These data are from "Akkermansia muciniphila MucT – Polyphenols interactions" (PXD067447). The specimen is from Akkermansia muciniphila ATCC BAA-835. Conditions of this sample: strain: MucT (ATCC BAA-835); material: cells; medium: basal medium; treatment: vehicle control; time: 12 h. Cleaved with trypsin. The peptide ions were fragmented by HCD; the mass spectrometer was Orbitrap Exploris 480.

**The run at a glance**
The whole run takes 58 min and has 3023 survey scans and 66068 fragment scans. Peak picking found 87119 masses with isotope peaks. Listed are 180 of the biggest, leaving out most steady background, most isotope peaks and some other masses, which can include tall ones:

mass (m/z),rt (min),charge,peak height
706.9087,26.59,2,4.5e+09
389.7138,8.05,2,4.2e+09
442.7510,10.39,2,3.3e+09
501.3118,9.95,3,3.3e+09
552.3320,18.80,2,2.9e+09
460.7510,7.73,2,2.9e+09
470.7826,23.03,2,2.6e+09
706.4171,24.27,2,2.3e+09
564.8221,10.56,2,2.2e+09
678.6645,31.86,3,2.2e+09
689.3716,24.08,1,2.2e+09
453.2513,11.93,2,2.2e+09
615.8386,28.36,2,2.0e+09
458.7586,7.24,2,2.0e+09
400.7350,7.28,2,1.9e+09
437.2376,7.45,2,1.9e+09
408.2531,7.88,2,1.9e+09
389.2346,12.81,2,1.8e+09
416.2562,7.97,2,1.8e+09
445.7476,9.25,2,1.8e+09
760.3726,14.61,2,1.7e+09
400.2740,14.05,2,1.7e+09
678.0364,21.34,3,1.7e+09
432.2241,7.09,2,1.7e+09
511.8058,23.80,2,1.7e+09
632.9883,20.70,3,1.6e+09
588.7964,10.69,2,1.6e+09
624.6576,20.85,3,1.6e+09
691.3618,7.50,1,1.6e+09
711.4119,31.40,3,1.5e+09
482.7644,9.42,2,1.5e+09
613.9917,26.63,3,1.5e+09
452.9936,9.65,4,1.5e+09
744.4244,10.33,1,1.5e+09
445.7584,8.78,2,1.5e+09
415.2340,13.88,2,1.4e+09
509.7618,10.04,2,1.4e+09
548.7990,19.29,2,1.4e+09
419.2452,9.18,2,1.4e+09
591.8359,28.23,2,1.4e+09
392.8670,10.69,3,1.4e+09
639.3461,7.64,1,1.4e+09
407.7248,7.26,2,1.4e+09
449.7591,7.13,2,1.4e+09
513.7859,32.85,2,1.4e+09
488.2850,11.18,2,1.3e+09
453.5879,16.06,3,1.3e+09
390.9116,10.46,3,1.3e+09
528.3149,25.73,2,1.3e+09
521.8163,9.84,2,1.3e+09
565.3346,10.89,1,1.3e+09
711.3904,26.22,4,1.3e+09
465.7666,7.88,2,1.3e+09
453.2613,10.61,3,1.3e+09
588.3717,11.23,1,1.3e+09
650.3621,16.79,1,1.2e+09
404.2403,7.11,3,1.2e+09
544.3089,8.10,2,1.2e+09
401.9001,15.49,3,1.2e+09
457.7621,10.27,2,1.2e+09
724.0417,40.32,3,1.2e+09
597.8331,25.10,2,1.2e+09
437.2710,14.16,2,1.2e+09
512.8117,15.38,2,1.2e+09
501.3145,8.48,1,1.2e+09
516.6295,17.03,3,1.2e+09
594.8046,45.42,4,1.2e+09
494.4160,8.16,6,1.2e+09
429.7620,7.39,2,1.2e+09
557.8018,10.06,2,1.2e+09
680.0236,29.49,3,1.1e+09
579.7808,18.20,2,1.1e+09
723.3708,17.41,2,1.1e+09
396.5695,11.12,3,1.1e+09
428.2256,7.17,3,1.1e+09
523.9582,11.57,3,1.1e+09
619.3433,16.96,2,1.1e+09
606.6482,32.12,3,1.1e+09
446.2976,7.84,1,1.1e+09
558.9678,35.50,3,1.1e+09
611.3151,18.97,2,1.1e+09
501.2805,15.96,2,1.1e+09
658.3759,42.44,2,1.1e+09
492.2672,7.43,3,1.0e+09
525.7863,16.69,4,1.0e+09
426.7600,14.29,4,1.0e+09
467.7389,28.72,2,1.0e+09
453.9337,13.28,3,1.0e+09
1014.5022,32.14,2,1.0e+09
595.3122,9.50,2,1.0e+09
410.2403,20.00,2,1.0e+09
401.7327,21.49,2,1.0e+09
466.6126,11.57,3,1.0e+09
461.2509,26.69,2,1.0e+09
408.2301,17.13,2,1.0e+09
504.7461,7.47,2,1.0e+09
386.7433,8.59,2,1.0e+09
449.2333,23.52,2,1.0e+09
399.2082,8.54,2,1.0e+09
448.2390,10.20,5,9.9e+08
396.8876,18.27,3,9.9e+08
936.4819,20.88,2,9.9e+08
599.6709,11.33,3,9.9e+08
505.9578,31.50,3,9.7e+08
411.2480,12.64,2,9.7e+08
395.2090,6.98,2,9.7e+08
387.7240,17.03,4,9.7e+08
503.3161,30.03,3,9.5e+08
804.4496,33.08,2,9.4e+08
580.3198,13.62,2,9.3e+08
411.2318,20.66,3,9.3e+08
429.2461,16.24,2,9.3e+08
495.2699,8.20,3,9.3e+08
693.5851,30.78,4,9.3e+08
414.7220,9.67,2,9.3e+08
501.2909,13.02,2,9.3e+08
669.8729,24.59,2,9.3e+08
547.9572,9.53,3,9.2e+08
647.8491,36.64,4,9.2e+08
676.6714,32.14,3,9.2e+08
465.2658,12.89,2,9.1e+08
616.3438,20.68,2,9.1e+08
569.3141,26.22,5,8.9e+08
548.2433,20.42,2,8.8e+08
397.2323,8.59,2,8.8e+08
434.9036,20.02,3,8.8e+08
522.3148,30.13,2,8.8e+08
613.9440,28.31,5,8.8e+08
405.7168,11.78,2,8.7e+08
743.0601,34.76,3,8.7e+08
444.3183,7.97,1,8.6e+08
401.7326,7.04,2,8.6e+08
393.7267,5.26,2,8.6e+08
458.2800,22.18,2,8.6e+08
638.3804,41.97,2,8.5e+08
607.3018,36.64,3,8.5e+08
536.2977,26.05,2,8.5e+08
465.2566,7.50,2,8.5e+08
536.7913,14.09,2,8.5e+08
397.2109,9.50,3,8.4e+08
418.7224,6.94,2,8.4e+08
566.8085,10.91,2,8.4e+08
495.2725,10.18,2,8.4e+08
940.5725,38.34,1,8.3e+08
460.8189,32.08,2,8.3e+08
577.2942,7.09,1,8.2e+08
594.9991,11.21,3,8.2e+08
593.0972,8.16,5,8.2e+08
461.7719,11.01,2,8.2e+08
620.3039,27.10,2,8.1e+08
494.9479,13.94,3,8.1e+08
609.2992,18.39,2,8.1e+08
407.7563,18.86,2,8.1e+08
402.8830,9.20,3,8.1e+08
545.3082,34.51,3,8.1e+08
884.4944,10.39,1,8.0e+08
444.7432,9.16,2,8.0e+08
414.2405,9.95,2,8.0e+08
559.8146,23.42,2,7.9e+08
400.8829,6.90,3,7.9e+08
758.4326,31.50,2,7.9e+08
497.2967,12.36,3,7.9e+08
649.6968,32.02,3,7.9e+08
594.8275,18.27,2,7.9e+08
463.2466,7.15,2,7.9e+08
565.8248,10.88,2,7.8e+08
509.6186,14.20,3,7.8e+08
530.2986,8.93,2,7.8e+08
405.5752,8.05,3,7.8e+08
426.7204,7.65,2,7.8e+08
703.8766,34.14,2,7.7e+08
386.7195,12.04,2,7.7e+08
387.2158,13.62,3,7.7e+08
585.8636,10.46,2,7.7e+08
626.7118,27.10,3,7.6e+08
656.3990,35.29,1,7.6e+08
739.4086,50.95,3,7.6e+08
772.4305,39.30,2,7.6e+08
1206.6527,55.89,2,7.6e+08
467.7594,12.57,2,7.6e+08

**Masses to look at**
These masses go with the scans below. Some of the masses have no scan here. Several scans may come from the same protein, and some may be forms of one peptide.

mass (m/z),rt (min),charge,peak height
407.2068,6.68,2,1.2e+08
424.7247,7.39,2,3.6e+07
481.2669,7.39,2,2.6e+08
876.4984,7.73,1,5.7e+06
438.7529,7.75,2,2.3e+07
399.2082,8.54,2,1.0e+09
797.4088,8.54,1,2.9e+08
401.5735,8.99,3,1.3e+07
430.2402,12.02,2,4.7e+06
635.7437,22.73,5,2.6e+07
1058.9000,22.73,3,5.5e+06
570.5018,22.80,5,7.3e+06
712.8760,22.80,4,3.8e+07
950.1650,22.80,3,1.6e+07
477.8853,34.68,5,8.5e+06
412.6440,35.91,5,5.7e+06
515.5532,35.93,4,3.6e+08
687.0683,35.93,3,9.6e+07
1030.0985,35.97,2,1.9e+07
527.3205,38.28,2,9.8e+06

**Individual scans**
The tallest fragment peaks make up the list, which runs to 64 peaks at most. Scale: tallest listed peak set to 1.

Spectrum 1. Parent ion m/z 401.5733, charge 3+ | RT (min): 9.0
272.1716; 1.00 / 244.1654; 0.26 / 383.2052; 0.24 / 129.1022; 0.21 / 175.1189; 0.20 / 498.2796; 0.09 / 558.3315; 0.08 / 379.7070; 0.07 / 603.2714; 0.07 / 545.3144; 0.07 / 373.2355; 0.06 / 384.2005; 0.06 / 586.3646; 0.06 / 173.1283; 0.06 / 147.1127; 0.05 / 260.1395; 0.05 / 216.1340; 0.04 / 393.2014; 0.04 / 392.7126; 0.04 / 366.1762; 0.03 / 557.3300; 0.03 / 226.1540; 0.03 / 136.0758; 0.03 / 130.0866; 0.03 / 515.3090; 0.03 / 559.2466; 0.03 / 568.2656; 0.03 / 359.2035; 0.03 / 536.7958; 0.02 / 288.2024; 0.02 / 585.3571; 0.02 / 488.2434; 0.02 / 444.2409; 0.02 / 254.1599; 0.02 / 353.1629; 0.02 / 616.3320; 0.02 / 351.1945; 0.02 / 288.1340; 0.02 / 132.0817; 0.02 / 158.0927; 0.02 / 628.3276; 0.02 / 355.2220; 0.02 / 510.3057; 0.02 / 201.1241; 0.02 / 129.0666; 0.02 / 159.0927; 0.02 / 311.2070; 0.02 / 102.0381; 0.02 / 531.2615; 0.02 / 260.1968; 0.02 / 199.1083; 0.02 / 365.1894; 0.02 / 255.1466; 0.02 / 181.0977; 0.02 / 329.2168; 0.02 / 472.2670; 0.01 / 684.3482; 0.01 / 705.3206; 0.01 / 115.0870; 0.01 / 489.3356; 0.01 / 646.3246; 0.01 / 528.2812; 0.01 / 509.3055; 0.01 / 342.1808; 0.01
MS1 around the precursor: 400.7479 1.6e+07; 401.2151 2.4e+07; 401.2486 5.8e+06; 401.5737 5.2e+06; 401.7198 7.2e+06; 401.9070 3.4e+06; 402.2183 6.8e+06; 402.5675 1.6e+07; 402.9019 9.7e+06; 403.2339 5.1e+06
Proposed peptide: LGRQQMTKLK
Confidence: 90%
Other candidates: none in contention
Source protein: Large ribosomal subunit protein uL13 (rplM, B2URH4)
Peak assignments: 147.1127: y1 +K; 260.1968: y2 +L; 489.3356: y4 +TK; 545.3144: y9^2; 472.2670: b8^2; 129.1022: y1-H2O; 130.0866: y1-NH3; 536.7958: y9-NH3^2

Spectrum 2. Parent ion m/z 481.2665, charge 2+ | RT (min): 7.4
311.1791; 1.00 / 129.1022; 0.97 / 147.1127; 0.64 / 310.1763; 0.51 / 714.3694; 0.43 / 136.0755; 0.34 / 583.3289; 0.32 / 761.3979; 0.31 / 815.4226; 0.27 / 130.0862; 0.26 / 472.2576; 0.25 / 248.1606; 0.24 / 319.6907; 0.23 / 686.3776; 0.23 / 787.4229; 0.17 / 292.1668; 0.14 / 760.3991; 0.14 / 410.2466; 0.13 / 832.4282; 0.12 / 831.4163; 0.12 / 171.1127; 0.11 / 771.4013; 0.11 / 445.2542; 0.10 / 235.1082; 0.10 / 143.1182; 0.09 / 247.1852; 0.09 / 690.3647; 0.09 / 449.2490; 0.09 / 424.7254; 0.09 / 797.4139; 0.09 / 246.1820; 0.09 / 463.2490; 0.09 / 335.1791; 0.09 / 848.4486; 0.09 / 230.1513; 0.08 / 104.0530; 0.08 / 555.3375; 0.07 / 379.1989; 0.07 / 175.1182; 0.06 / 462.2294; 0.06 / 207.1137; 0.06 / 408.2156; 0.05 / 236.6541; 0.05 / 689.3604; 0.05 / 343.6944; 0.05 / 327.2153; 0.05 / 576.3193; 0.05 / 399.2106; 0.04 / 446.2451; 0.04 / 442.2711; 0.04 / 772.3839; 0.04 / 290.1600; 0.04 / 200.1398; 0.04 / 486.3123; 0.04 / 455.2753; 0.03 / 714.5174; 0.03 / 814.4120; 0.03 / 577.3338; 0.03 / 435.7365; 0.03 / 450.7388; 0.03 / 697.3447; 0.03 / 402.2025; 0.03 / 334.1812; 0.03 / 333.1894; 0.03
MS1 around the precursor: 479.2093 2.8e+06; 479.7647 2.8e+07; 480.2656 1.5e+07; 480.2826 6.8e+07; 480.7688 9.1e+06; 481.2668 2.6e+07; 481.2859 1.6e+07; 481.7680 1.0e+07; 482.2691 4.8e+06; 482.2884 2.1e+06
Against scan 1, this peptide measures about 241.18 Da lighter. Recurring here: that scan's y1. Moved by the same mass, divided by the ion's charge: that scan's y4 to 248.1606 (y2 here), y9^2 to 424.7254 (y7^2 here).
Proposed peptide: LGRQQMTK
Confidence: 99%
Other candidates: none in contention
Source protein: Large ribosomal subunit protein uL13 (rplM, B2URH4)
Peak assignments: 147.1127: y1 +K; 248.1606: y2 +T; 379.1989: y3 +M; 848.4486: y7; 424.7254: y7^2; 171.1127: b2 +LG; 327.2153: b3 +R; 455.2753: b4 +Q; 583.3289: b5 +Q; 292.1668: b5^2; 714.3694: b6 +M; 815.4226: b7 +T; 408.2156: b7^2; 129.1022: y1-H2O; 130.0862: y1-NH3; 230.1513: y2-H2O; 831.4163: y7-NH3; 697.3447: b6-NH3; 797.4139: b7-H2O; 399.2106: b7-H2O^2; 143.1182: a2; 555.3375: a5; 686.3776: a6; 787.4229: a7; 472.2576: parent-H2O^2; 104.0530: immonium M

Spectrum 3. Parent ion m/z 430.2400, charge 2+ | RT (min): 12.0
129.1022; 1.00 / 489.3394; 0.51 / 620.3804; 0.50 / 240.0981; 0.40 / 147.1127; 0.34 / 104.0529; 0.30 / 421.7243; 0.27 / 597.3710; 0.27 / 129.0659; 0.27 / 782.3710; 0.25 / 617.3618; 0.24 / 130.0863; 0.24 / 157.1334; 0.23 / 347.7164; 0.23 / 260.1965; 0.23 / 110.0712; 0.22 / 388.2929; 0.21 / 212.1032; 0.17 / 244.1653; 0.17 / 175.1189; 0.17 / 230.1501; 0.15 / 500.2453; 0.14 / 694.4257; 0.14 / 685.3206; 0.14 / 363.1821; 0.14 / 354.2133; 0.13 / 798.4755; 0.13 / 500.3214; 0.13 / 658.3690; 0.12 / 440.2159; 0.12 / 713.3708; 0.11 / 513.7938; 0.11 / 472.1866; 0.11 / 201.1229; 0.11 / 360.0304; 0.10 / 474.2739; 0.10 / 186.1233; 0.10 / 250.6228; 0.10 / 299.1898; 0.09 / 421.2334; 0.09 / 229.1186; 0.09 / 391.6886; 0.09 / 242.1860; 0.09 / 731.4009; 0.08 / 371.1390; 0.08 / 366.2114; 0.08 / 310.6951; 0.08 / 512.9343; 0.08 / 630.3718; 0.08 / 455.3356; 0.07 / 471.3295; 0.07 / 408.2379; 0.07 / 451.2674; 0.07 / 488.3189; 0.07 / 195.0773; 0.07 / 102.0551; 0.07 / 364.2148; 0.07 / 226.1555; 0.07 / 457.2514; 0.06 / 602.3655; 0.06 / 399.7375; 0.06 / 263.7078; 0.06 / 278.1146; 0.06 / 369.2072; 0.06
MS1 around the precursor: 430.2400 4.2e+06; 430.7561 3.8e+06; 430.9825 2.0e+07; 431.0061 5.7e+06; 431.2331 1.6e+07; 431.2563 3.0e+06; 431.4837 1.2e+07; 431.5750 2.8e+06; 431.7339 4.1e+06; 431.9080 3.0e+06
Against scan 1, the neutral mass is about 343.23 Da lighter. The peaks in common include scan 1's y1, y2 and y4.
Proposed peptide: (pyro)-QQMTKLK
Confidence: 99%
Other candidates: none in contention
Source protein: Large ribosomal subunit protein uL13 (rplM, B2URH4)
Peak assignments: 147.1127: y1 +K; 260.1965: y2 +L; 388.2929: y3 +K; 489.3394: y4 +T; 620.3804: y5 +M; 310.6951: y5^2; 240.0981: b2 +(pyro)-QQ; 371.1390: b3 +M; 472.1866: b4 +T; 713.3708: b6 +KL; 129.1022: y1-H2O; 130.0863: y1-NH3; 242.1860: y2-H2O; 471.3295: y4-H2O; 602.3655: y5-H2O; 366.2114: y6-NH3^2; 212.1032: a2; 421.2334: parent-H2O^2; 421.7243: parent-NH3^2; 474.2739: internal MTKL; 104.0529: immonium M
Probable co-eluting peptide: KKVVVEDLDPPAGKPK (4+, m/z 430.76): 244.1653: y2; 455.3356: b4; 500.3214: y5; 597.3710: y6; 694.4257: y7; 798.4755: b7

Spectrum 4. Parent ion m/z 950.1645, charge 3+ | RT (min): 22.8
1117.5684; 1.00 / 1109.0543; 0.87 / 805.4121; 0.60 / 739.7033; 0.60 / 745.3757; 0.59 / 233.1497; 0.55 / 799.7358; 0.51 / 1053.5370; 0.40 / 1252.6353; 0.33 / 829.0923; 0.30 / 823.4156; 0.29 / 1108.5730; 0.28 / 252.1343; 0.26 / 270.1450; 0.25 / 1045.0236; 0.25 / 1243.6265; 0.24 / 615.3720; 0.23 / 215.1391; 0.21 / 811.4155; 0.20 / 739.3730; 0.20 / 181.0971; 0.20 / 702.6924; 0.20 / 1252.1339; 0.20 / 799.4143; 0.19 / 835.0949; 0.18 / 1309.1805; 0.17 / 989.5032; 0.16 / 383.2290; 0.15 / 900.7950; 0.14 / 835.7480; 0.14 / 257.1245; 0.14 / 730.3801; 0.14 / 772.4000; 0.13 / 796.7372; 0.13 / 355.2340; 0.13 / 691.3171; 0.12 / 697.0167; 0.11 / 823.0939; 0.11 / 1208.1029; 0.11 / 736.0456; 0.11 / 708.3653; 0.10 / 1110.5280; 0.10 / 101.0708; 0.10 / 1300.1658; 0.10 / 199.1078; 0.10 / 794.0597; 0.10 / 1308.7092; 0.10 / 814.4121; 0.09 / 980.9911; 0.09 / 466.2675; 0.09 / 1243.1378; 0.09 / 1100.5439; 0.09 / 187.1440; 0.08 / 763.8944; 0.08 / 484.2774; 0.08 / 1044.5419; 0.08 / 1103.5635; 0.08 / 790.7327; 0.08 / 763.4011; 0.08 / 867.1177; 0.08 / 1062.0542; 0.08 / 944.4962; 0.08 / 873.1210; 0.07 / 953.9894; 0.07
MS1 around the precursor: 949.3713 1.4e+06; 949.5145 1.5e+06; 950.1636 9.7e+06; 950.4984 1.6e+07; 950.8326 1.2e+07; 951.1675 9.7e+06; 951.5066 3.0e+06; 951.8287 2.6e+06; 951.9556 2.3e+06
Proposed peptide: QQMTKLKVYAGASHPHEAQQPTAITL
Confidence: 90%
Other candidates: none in contention
Source protein: Large ribosomal subunit protein uL13 (rplM, B2URH4)
Peak assignments: 233.1497: y2 +TL; 615.3720: y6; 257.1245: b2 +QQ; 730.3801: b6; 772.4000: b14^2; 953.9894: b17^2 +PHE; 989.5032: b18^2 +A; 1053.5370: b19^2 +Q; 1117.5684: b20^2 +Q; 1252.1339: b23^2 +PTA; 215.1391: y2-H2O; 763.4011: b14-H2O^2; 763.8944: b14-NH3^2; 980.9911: b18-NH3^2; 1044.5419: b19-H2O^2; 1045.0236: b19-NH3^2; 1108.5730: b20-H2O^2; 1109.0543: b20-NH3^2; 1208.1029: b22-NH3^2; 1243.1378: b23-H2O^2; 1243.6265: b23-NH3^2; 1300.1658: b24-NH3^2; 101.0708: a1; 944.4962: parent-NH3^3; 181.0971: internal PT-H2O; 199.1078: internal PT; 252.1343: internal PTA-H2O; 270.1450: internal PTA; 383.2290: internal PTAI; 484.2774: internal PTAIT; 691.3171: internal PHEAQQ; 1252.6353: b23^2 M+1

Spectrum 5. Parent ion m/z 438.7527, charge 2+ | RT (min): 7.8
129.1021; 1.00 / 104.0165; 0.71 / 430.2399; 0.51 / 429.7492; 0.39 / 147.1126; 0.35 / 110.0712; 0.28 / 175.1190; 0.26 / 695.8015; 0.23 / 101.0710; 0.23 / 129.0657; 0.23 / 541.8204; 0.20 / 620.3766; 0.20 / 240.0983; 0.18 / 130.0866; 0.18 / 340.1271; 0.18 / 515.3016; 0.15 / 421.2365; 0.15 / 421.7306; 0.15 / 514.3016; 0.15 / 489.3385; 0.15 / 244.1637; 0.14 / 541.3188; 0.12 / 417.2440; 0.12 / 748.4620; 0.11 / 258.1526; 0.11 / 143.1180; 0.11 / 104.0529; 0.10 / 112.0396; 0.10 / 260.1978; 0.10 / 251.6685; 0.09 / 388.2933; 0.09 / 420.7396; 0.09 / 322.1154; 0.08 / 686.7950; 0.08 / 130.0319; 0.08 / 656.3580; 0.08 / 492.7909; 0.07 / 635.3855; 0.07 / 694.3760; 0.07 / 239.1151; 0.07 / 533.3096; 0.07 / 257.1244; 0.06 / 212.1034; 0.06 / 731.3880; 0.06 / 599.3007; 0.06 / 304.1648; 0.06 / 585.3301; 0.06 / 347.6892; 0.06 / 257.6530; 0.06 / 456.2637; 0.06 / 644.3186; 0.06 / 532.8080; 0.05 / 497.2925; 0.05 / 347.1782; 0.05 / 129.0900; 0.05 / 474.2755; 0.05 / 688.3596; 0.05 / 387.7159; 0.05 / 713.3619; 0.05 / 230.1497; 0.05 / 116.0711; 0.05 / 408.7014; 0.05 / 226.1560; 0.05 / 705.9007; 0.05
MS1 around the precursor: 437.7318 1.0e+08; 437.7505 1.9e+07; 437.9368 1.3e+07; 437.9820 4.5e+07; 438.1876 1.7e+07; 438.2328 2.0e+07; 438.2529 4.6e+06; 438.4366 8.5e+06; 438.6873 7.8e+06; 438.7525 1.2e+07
Compared with scan 3, this peptide measures about 17.03 Da heavier. Recurring here: that scan's y1, y2, y3, y4 and y5. Moved by the same mass: that scan's b2 to 257.1244.
Proposed peptide: QQMTKLK
Confidence: 99%
Other candidates: none in contention
Source protein: Large ribosomal subunit protein uL13 (rplM, B2URH4)
Peak assignments: 147.1126: y1 +K; 260.1978: y2 +L; 388.2933: y3 +K; 489.3385: y4 +T; 620.3766: y5 +M; 257.1244: b2 +QQ; 129.1021: y1-H2O; 130.0866: y1-NH3; 239.1151: b2-H2O; 240.0983: b2-NH3; 599.3007: b5-H2O; 713.3619: b6-NH3; 101.0710: a1; 429.7492: parent-H2O^2; 430.2399: parent-NH3^2; 474.2755: internal MTKL; 104.0529: immonium M

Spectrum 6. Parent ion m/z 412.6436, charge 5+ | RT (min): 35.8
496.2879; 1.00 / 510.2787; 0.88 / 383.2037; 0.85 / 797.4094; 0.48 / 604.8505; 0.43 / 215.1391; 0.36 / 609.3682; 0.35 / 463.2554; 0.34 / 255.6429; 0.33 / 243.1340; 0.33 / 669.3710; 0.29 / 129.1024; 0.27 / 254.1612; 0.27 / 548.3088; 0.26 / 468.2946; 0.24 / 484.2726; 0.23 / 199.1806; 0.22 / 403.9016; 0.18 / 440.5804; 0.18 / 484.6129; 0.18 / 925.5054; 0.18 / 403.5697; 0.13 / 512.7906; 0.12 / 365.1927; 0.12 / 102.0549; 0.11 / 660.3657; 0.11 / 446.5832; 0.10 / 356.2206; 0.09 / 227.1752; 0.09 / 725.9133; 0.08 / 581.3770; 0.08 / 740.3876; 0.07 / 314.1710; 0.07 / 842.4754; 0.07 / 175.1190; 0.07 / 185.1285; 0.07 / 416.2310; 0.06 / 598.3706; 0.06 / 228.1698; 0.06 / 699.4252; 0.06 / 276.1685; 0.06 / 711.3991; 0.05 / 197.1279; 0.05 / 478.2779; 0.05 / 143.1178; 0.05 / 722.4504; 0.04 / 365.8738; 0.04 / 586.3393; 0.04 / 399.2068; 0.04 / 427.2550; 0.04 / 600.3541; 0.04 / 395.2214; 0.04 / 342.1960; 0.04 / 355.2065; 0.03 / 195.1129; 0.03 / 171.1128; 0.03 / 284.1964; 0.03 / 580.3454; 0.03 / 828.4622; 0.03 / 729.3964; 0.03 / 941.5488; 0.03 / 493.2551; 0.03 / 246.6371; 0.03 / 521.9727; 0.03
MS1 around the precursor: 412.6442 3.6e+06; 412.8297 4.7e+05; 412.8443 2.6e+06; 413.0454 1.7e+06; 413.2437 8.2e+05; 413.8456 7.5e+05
Proposed peptide: RPELLLELAVKGMVPHTR
Confidence: 99%
Other candidates: none in contention
Source protein: Large ribosomal subunit protein uL13 (rplM, B2URH4)
Peak assignments: 175.1190: y1 +R; 276.1685: y2 +T; 510.2787: y4 +PH; 255.6429: y4^2; 740.3876: y6 +MV; 797.4094: y7 +G; 399.2068: y7^2; 925.5054: y8 +K; 463.2554: y8^2; 512.7906: y9^2 +V; 342.1960: y9^3; 548.3088: y10^2 +A; 365.8738: y10^3; 604.8505: y11^2 +L; 403.5697: y11^3; 669.3710: y12^2 +E; 446.5832: y12^3; 521.9727: y14^3 +LL; 254.1612: b2 +RP; 383.2037: b3 +E; 496.2879: b4 +L; 609.3682: b5 +L; 722.4504: b6 +L; 493.2551: y4-NH3; 246.6371: y4-H2O^2; 660.3657: y12-H2O^2; 365.1927: b3-H2O; 478.2779: b4-H2O; 355.2065: a3; 468.2946: a4; 581.3770: a5; 143.1178: internal AV-CO; 171.1128: internal AV; 185.1285: internal LA; 197.1279: internal VP; 199.1806: internal LL-CO; 215.1391: internal EL-CO; 227.1752: internal LL; 228.1698: internal VK; 243.1340: internal EL; 284.1964: internal LAV; 314.1710: internal ELA; 356.2206: internal ELL; 416.2310: internal VKGM; 427.2550: internal LELA; 102.0549: immonium E; 403.9016: y11^3 M+1

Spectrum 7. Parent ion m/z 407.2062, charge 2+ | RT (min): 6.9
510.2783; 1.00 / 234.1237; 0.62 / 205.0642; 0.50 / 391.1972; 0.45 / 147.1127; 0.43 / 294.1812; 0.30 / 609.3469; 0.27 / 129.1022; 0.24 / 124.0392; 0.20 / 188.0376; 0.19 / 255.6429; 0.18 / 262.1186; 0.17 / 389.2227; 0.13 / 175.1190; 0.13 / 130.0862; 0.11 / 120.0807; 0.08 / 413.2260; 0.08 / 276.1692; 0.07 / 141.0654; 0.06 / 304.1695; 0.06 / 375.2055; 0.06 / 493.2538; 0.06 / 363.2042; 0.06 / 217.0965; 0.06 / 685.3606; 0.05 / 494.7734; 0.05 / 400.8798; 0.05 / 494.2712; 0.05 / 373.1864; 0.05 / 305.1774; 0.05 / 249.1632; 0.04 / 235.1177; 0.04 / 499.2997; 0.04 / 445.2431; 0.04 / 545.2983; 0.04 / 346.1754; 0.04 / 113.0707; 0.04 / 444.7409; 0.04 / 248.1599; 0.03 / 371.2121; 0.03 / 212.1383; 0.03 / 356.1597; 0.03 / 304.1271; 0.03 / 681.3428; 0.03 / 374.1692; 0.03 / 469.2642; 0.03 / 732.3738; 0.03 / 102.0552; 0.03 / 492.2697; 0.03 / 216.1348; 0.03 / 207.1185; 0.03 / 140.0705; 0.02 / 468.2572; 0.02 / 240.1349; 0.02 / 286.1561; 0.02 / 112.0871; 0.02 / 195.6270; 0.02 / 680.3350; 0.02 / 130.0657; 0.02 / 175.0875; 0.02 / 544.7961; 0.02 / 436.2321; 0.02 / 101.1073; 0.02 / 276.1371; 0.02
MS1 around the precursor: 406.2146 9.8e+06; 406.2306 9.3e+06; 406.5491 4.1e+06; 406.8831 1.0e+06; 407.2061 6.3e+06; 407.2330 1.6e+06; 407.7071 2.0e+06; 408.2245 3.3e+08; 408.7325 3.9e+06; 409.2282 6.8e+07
Compared with scan 6, the neutral mass is about 1245.78 Da lighter. Recurring here: scan 6's y1, y2, y4 and y4^2.
Proposed peptide: GM(ox)VPHTR
Confidence: 99%
Other candidates: none in contention
Source protein: Large ribosomal subunit protein uL13 (rplM, B2URH4)
Peak assignments: 175.1190: y1 +R; 276.1692: y2 +T; 413.2260: y3 +H; 510.2783: y4 +P; 255.6429: y4^2; 609.3469: y5 +V; 305.1774: y5^2; 205.0642: b2 +GM(ox); 492.2697: y4-H2O; 493.2538: y4-NH3; 141.0654: b2-CH4SO; 240.1349: b3-CH4SO; 276.1371: a3; 375.2055: parent-CH4SO^2; 112.0871: immonium R-NH3

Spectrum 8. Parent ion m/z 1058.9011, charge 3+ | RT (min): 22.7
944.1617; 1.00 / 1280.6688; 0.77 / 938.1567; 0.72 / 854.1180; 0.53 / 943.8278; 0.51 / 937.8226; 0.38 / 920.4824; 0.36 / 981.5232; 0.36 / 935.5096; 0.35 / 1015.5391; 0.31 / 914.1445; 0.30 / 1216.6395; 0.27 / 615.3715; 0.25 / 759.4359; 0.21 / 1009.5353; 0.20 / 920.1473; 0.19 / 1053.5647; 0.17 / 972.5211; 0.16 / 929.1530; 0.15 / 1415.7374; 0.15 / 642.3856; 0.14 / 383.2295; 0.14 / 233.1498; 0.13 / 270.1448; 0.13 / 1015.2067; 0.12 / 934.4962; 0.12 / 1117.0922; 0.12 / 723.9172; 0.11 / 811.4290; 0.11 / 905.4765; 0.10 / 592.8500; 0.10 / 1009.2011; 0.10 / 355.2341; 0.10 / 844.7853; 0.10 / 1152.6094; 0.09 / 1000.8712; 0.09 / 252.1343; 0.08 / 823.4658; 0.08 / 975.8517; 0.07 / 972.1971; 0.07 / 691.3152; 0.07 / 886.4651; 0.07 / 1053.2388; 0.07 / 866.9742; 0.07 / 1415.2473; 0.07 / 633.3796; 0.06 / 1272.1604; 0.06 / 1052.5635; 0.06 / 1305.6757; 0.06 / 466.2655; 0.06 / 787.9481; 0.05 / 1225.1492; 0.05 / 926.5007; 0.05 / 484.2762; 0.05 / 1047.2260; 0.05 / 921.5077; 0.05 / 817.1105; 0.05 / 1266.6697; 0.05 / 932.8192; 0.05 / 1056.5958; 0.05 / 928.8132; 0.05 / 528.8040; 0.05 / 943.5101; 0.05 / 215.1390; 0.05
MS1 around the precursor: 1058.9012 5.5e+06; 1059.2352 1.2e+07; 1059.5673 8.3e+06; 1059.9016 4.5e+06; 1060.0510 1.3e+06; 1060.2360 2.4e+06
Relative to scan 4, this peptide measures about 326.21 Da heavier. Recurring here: scan 4's y2 and y6. Moved by the same mass, divided by the ion's charge: that scan's b6 to 1056.5958 (b9 here), b14^2 to 935.5096 (b17^2 here), b17^2 to 1117.0922 (b20^2 here), b18^2 to 1152.6094 (b21^2 here), b19^2 to 1216.6395 (b22^2 here).
Proposed peptide: LGRQQMTKLKVYAGASHPHEAQQPTAITL
Confidence: 99%
Other candidates: none in contention
Source protein: Large ribosomal subunit protein uL13 (rplM, B2URH4)
Peak assignments: 233.1498: y2 +TL; 615.3715: y6; 1305.6757: y12; 943.5101: b8; 1056.5958: b9 +L; 528.8040: b9^2; 592.8500: b10^2 +K; 642.3856: b11^2 +V; 723.9172: b12^2 +Y; 759.4359: b13^2 +A; 787.9481: b14^2 +G; 823.4658: b15^2 +A; 866.9742: b16^2 +S; 935.5096: b17^2 +H; 1052.5635: b19^2 +PH; 1117.0922: b20^2 +E; 1152.6094: b21^2 +A; 1216.6395: b22^2 +Q; 1280.6688: b23^2 +Q; 1415.2473: b26^2 +PTA; 215.1390: y2-H2O; 1053.5647: y10-H2O; 1415.7374: y26-H2O^2; 926.5007: b8-NH3; 633.3796: b11-H2O^2; 1272.1604: b23-NH3^2; 1053.2388: parent-NH3^3; 252.1343: internal PTA-H2O; 270.1448: internal PTA; 383.2295: internal PTAI; 484.2762: internal PTAIT; 691.3152: internal PHEAQQ

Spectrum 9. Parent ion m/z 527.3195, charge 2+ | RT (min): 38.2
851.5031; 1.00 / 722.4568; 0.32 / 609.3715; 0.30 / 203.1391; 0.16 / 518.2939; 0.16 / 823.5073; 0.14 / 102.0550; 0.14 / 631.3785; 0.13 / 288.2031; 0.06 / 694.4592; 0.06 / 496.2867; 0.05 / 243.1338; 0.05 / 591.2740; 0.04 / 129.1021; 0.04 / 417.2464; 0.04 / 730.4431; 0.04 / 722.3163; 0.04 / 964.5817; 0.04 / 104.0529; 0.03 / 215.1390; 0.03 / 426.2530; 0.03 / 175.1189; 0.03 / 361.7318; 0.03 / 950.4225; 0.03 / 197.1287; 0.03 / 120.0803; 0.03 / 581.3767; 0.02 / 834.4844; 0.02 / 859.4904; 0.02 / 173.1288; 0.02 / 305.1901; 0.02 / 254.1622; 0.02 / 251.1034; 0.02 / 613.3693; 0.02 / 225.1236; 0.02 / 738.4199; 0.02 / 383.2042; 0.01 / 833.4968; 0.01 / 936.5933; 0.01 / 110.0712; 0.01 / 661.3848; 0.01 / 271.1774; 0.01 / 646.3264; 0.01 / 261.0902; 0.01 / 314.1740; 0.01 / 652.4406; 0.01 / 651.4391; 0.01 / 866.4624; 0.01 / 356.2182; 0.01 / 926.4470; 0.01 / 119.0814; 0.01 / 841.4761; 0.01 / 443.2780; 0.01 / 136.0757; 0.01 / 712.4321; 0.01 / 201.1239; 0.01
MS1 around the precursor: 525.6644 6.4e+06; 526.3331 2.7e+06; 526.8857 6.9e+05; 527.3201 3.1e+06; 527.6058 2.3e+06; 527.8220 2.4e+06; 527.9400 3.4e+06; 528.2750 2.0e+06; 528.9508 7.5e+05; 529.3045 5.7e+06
Relative to scan 6, the neutral mass is about 1005.56 Da lighter. Recurring here: that scan's b2, b3, b4, b5 and b6.
Proposed peptide: RPELLLELA
Confidence: 99%
Other candidates: none in contention
Source protein: Large ribosomal subunit protein uL13 (rplM, B2URH4)
Peak assignments: 203.1391: y2 +LA; 254.1622: b2 +RP; 383.2042: b3 +E; 496.2867: b4 +L; 609.3715: b5 +L; 305.1901: b5^2; 722.4568: b6 +L; 361.7318: b6^2; 851.5031: b7 +E; 426.2530: b7^2; 964.5817: b8 +L; 314.1740: y3-H2O; 417.2464: b7-H2O^2; 581.3767: a5; 694.4592: a6; 823.5073: a7; 936.5933: a8; 215.1390: internal EL-CO; 225.1236: internal EL-H2O; 243.1338: internal EL; 356.2182: internal ELL; 102.0550: immonium E

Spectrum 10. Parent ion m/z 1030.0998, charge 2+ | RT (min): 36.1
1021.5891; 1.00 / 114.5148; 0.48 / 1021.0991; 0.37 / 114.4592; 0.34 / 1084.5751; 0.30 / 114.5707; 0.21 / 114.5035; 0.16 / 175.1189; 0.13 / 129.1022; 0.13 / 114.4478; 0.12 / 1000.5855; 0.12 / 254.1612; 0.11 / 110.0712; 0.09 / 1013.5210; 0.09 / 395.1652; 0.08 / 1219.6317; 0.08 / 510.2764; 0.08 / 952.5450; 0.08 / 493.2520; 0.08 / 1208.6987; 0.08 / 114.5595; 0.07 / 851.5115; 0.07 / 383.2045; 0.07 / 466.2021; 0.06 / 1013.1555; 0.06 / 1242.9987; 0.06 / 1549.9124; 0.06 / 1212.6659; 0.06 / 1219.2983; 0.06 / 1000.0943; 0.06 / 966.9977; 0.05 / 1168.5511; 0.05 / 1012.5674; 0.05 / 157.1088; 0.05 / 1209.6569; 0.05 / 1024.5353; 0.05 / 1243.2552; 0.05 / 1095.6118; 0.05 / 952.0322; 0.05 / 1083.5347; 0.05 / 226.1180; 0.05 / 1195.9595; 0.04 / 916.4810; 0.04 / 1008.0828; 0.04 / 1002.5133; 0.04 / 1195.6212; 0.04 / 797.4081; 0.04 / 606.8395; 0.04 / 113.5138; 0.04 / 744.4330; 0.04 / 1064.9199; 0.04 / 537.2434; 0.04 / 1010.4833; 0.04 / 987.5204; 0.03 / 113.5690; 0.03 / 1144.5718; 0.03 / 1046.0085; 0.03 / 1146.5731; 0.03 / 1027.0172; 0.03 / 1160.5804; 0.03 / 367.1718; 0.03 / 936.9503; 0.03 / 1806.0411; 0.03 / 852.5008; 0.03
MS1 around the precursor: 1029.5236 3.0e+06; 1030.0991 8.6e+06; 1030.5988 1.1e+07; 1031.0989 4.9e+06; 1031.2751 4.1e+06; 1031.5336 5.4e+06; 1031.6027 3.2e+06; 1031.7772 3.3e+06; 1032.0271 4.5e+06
The same neutral mass as scan 6, in a different charge state and at about the same time. Recurring here: that scan's b2, b3, y1, y4 and y7.
Proposed peptide: RPELLLELAVKGMVPHTR
Confidence: 90%
Other candidates: none in contention
Source protein: Large ribosomal subunit protein uL13 (rplM, B2URH4)
Peak assignments: 175.1189: y1 +R; 510.2764: y4 +PHT; 797.4081: y7 +GMV; 1095.6118: y10 +AVK; 1208.6987: y11 +L; 1806.0411: y16; 952.0322: y17^2 +P; 254.1612: b2 +RP; 383.2045: b3 +E; 1549.9124: b14; 157.1088: y1-H2O; 493.2520: y4-NH3; 1021.0991: parent-H2O^2; 1021.5891: parent-NH3^2; 110.0712: immonium H
Probable co-eluting peptide: DAAHAAFMDKMVRDELAFAGNGKIYSVKPAGDTLAVANR (4+, m/z 1031.02): 395.1652: b4; 466.2021: b5; 537.2434: b6; 744.4330: y7; 916.4810: y9; 987.5204: y10; 1084.5751: y11; 1212.6659: y12

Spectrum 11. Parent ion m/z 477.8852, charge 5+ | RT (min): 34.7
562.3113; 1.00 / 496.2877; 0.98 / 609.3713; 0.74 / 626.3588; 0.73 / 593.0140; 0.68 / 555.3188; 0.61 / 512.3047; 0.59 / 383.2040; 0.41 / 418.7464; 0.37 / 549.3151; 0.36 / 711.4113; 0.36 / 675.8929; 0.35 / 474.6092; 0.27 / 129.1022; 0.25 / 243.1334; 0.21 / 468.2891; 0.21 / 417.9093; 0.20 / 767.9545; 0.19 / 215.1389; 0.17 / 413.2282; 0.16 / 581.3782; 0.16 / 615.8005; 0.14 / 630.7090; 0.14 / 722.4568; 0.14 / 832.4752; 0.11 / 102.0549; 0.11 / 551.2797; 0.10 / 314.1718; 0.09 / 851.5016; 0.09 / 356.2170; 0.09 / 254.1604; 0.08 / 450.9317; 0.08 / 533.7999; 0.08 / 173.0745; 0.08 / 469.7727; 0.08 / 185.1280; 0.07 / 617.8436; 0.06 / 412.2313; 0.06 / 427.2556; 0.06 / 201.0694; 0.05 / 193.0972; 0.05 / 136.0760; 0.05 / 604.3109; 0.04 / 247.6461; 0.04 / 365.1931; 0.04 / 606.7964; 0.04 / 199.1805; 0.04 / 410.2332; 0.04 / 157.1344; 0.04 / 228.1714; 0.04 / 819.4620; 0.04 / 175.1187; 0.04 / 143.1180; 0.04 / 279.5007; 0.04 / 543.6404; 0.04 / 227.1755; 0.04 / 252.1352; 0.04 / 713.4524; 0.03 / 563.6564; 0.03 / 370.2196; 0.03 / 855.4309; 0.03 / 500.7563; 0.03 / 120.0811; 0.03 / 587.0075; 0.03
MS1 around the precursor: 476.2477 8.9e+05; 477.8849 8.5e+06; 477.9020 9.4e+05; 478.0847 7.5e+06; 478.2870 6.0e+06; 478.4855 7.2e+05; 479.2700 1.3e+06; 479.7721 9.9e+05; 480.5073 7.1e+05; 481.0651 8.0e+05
Against scan 10, this peptide measures about 326.20 Da heavier. Recurring here: scan 10's b2, b3 and y1.
Proposed peptide: RPELLLELAVKGMVPHTRLGR
Confidence: 99%
Other candidates: none in contention
Source protein: Large ribosomal subunit protein uL13 (rplM, B2URH4)
Peak assignments: 175.1187: y1 +R; 370.2196: y6^2; 418.7464: y7^2 +P; 279.5007: y7^3; 533.7999: y9^2 +MV; 562.3113: y10^2 +G; 626.3588: y11^2 +K; 417.9093: y11^3; 675.8929: y12^2 +V; 450.9317: y12^3; 711.4113: y13^2 +A; 474.6092: y13^3; 767.9545: y14^2 +L; 512.3047: y14^3; 832.4752: y15^2 +E; 555.3188: y15^3; 593.0140: y16^3 +L; 630.7090: y17^3 +L; 427.2556: y19^5 +EL; 254.1604: b2 +RP; 383.2040: b3 +E; 496.2877: b4 +L; 609.3713: b5 +L; 722.4568: b6 +L; 851.5016: b7 +E; 819.4620: y7-NH3; 410.2332: y7-NH3^2; 617.8436: y11-NH3^2; 365.1931: b3-H2O; 581.3782: a5; 157.1344: internal LA-CO; 185.1280: internal LA; 199.1805: internal LL-CO; 215.1389: internal EL-CO; 227.1755: internal LL; 228.1714: internal VK; 243.1334: internal EL; 314.1718: internal ELA; 356.2170: internal ELL; 102.0549: immonium E

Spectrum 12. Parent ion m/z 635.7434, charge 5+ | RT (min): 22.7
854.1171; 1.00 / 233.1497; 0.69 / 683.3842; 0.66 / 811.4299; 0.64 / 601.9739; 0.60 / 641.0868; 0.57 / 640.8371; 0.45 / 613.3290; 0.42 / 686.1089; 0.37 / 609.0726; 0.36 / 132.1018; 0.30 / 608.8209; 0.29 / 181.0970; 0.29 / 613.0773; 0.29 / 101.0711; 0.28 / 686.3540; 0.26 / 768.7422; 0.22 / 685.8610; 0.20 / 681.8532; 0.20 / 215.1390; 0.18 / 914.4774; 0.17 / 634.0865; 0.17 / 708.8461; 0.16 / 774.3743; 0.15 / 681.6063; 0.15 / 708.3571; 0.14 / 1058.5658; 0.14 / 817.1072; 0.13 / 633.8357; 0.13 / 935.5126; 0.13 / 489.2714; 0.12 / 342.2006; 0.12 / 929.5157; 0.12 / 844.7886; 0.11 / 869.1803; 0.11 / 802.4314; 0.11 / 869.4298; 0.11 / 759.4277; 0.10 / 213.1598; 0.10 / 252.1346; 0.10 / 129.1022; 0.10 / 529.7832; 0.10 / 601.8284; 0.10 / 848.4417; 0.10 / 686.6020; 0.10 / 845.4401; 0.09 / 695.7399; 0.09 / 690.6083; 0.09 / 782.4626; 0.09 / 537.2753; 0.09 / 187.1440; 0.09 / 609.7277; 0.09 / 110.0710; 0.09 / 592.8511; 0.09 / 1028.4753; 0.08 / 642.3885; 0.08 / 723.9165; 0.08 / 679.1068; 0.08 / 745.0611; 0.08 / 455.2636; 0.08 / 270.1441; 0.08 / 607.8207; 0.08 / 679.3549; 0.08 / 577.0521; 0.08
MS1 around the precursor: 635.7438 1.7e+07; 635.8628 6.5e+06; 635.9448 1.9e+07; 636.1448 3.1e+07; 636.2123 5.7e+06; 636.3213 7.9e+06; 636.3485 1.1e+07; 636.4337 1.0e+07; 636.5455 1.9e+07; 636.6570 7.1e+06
The same neutral mass as scan 8, at another charge and at about the same time. The peaks in common include scan 8's b10^2, b11^2, b12^2, b13^2, b17^2 and y2.
Proposed peptide: LGRQQMTKLKVYAGASHPHEAQQPTAITL
Confidence: 90%
Other candidates: none in contention
Source protein: Large ribosomal subunit protein uL13 (rplM, B2URH4)
Peak assignments: 132.1018: y1 +L; 233.1497: y2 +T; 592.8511: b10^2; 642.3885: b11^2 +V; 723.9165: b12^2 +Y; 759.4277: b13^2 +A; 935.5126: b17^2; 745.0611: b20^3 +PHE; 768.7422: b21^3 +A; 811.4299: b22^3 +Q; 854.1171: b23^3 +Q; 215.1390: y2-H2O; 252.1346: internal PTA-H2O; 270.1441: internal PTA; 101.0711: immonium Q; 110.0710: immonium H
Probable co-eluting peptide: VLEFVPGEKPR (2+, m/z 635.86): 213.1598: b2; 342.2006: b3; 489.2714: b4; 683.3842: y6; 929.5157: y8; 1058.5658: y9

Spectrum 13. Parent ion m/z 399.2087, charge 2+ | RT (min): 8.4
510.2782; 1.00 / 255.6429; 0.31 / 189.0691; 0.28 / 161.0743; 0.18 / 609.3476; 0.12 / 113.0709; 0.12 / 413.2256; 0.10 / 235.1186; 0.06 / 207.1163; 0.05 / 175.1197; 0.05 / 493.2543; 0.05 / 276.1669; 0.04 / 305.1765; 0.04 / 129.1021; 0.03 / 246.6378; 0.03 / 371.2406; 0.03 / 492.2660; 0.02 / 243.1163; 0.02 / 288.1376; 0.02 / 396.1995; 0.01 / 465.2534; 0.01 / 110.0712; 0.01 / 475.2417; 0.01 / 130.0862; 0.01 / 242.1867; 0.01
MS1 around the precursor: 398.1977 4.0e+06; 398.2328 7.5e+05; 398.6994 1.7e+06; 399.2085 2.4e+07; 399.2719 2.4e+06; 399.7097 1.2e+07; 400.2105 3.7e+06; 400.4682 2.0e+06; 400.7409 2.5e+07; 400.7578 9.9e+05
Relative to scan 7, this peptide measures about 16.00 Da lighter. Shared peaks include that scan's y1, y2, y3, y4, y4^2, y5 and y5^2. Shifted by that mass: that scan's b2 to 189.0691.
Proposed peptide: GMVPHTR
Confidence: 99%
Other candidates: none in contention
Source protein: Large ribosomal subunit protein uL13 (rplM, B2URH4)
Peak assignments: 175.1197: y1 +R; 276.1669: y2 +T; 413.2256: y3 +H; 510.2782: y4 +P; 255.6429: y4^2; 609.3476: y5 +V; 305.1765: y5^2; 189.0691: b2 +GM; 288.1376: b3 +V; 396.1995: y3-NH3; 492.2660: y4-H2O; 493.2543: y4-NH3; 246.6378: y4-H2O^2; 161.0743: a2; 235.1186: internal PH; 110.0712: immonium H

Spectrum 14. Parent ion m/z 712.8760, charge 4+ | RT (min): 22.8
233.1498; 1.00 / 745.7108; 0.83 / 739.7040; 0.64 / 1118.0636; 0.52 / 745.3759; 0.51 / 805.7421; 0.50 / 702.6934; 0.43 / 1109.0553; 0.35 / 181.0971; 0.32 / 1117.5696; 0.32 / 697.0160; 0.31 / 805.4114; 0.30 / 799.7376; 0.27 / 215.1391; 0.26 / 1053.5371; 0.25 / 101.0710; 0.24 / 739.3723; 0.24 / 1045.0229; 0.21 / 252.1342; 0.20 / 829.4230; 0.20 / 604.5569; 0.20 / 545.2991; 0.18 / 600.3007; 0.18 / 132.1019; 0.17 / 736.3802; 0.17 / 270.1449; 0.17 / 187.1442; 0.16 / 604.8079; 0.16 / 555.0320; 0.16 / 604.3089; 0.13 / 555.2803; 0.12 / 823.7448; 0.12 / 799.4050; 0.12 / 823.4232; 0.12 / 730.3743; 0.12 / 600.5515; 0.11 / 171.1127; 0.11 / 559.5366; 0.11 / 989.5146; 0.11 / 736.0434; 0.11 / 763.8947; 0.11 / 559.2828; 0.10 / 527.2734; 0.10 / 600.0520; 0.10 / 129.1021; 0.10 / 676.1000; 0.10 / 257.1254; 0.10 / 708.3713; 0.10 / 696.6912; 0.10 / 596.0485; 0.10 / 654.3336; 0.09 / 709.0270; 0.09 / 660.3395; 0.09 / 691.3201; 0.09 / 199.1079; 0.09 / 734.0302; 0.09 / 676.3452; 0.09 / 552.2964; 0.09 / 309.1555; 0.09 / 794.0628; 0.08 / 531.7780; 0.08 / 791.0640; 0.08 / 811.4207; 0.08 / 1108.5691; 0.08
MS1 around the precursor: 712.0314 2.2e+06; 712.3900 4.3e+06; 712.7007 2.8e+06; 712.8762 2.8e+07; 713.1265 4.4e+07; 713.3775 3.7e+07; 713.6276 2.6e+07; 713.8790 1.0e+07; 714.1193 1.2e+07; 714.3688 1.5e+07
The same neutral mass as scan 4, at another charge and at about the same time. The peaks in common include scan 4's b2, b18^2, b19^2, b20^2 and y2.
Proposed peptide: QQMTKLKVYAGASHPHEAQQPTAITL
Confidence: 90%
Other candidates: none in contention
Source protein: Large ribosomal subunit protein uL13 (rplM, B2URH4)
Peak assignments: 132.1019: y1 +L; 233.1498: y2 +T; 604.8079: y11^2; 829.4230: y16^2; 257.1254: b2 +QQ; 309.1555: b5^2 +MTK; 989.5146: b18^2; 1053.5371: b19^2 +Q; 702.6934: b19^3; 1117.5696: b20^2 +Q; 745.3759: b20^3; 811.4207: b22^3 +PT; 215.1391: y2-H2O; 552.2964: b9-NH3^2; 763.8947: b14-NH3^2; 1045.0229: b19-NH3^2; 1108.5691: b20-H2O^2; 1109.0553: b20-NH3^2; 101.0710: a1; 708.3713: parent-H2O^4; 252.1342: internal PTA-H2O; 270.1449: internal PTA; 691.3201: internal PHEAQQ; 745.7108: b20^3 M+1; 1118.0636: b20^2 M+1

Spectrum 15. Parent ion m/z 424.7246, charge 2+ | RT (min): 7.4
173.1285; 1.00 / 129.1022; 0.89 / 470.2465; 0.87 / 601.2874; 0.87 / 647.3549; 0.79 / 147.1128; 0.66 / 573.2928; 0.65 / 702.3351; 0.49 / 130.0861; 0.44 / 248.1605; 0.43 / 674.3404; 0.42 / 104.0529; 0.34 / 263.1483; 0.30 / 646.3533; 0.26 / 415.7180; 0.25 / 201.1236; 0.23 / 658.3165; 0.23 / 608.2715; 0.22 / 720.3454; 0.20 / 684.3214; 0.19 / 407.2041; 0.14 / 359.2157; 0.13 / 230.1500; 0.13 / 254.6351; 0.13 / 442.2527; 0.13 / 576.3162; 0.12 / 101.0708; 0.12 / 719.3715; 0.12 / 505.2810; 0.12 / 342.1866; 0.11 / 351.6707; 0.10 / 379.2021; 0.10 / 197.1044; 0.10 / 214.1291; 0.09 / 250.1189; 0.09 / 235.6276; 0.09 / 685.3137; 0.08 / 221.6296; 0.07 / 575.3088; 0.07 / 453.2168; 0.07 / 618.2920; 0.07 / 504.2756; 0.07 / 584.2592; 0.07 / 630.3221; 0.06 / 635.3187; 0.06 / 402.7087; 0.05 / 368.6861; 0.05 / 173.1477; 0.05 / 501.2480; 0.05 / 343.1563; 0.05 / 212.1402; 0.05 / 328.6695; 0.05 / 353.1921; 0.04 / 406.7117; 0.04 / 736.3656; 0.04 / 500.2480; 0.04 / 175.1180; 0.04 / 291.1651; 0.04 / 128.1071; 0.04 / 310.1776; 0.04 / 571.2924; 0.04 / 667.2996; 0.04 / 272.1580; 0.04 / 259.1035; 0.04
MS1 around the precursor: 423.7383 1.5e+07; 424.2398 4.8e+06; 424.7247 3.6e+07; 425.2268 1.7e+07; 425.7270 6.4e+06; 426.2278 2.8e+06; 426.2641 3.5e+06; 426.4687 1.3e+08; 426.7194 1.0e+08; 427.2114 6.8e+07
Against scan 2, this peptide measures about 113.08 Da lighter. Shared peaks include scan 2's y1, y2 and y3. Moved by the same mass, divided by the ion's charge: that scan's b3 to 214.1291 (b2 here), b4 to 342.1866 (b3 here), b5 to 470.2465 (b4 here), b5^2 to 235.6276 (b4^2 here), b6 to 601.2874 (b5 here).
Proposed peptide: GRQQMTK
Confidence: 98%
Other candidates: none in contention
Source protein: Large ribosomal subunit protein uL13 (rplM, B2URH4)
Peak assignments: 147.1128: y1 +K; 248.1605: y2 +T; 379.2021: y3 +M; 635.3187: y5 +QQ; 214.1291: b2 +GR; 342.1866: b3 +Q; 470.2465: b4 +Q; 235.6276: b4^2; 601.2874: b5 +M; 702.3351: b6 +T; 351.6707: b6^2; 129.1022: y1-H2O; 130.0861: y1-NH3; 230.1500: y2-H2O; 618.2920: y5-NH3; 197.1044: b2-NH3; 453.2168: b4-NH3; 584.2592: b5-NH3; 684.3214: b6-H2O; 685.3137: b6-NH3; 343.1563: b6-NH3^2; 442.2527: a4; 573.2928: a5; 674.3404: a6; 415.7180: parent-H2O^2; 101.0708: immonium Q; 104.0529: immonium M

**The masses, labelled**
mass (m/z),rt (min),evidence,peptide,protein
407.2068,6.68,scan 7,GM(ox)VPHTR,rplM
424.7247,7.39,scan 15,GRQQMTK,rplM
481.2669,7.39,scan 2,LGRQQMTK,rplM
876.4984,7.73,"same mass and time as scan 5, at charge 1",QQMTKLK,rplM
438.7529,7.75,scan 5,QQMTKLK,rplM
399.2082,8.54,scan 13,GMVPHTR,rplM
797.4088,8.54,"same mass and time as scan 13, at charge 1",GMVPHTR,rplM
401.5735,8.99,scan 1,LGRQQMTKLK,rplM
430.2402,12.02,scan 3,(pyro)-QQMTKLK,rplM
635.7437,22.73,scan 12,LGRQQMTKLKVYAGASHPHEAQQPTAITL,rplM
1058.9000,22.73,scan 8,LGRQQMTKLKVYAGASHPHEAQQPTAITL,rplM
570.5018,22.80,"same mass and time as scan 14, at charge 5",QQMTKLKVYAGASHPHEAQQPTAITL,rplM
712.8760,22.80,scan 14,QQMTKLKVYAGASHPHEAQQPTAITL,rplM
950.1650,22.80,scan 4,QQMTKLKVYAGASHPHEAQQPTAITL,rplM
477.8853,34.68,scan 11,RPELLLELAVKGMVPHTRLGR,rplM
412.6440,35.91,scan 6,RPELLLELAVKGMVPHTR,rplM
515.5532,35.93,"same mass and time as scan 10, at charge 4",RPELLLELAVKGMVPHTR,rplM
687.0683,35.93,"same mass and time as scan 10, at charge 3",RPELLLELAVKGMVPHTR,rplM
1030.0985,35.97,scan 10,RPELLLELAVKGMVPHTR,rplM
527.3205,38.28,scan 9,RPELLLELA,rplM

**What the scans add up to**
- Scans 1, 2, 3, 4, 5, 6, 7, 8, 9, 10, 11, 12, 13, 14 and 15: 10 peptides of Large ribosomal subunit protein uL13 (rplM, B2URH4). These scans cover residues 96-142 of its 142 residues.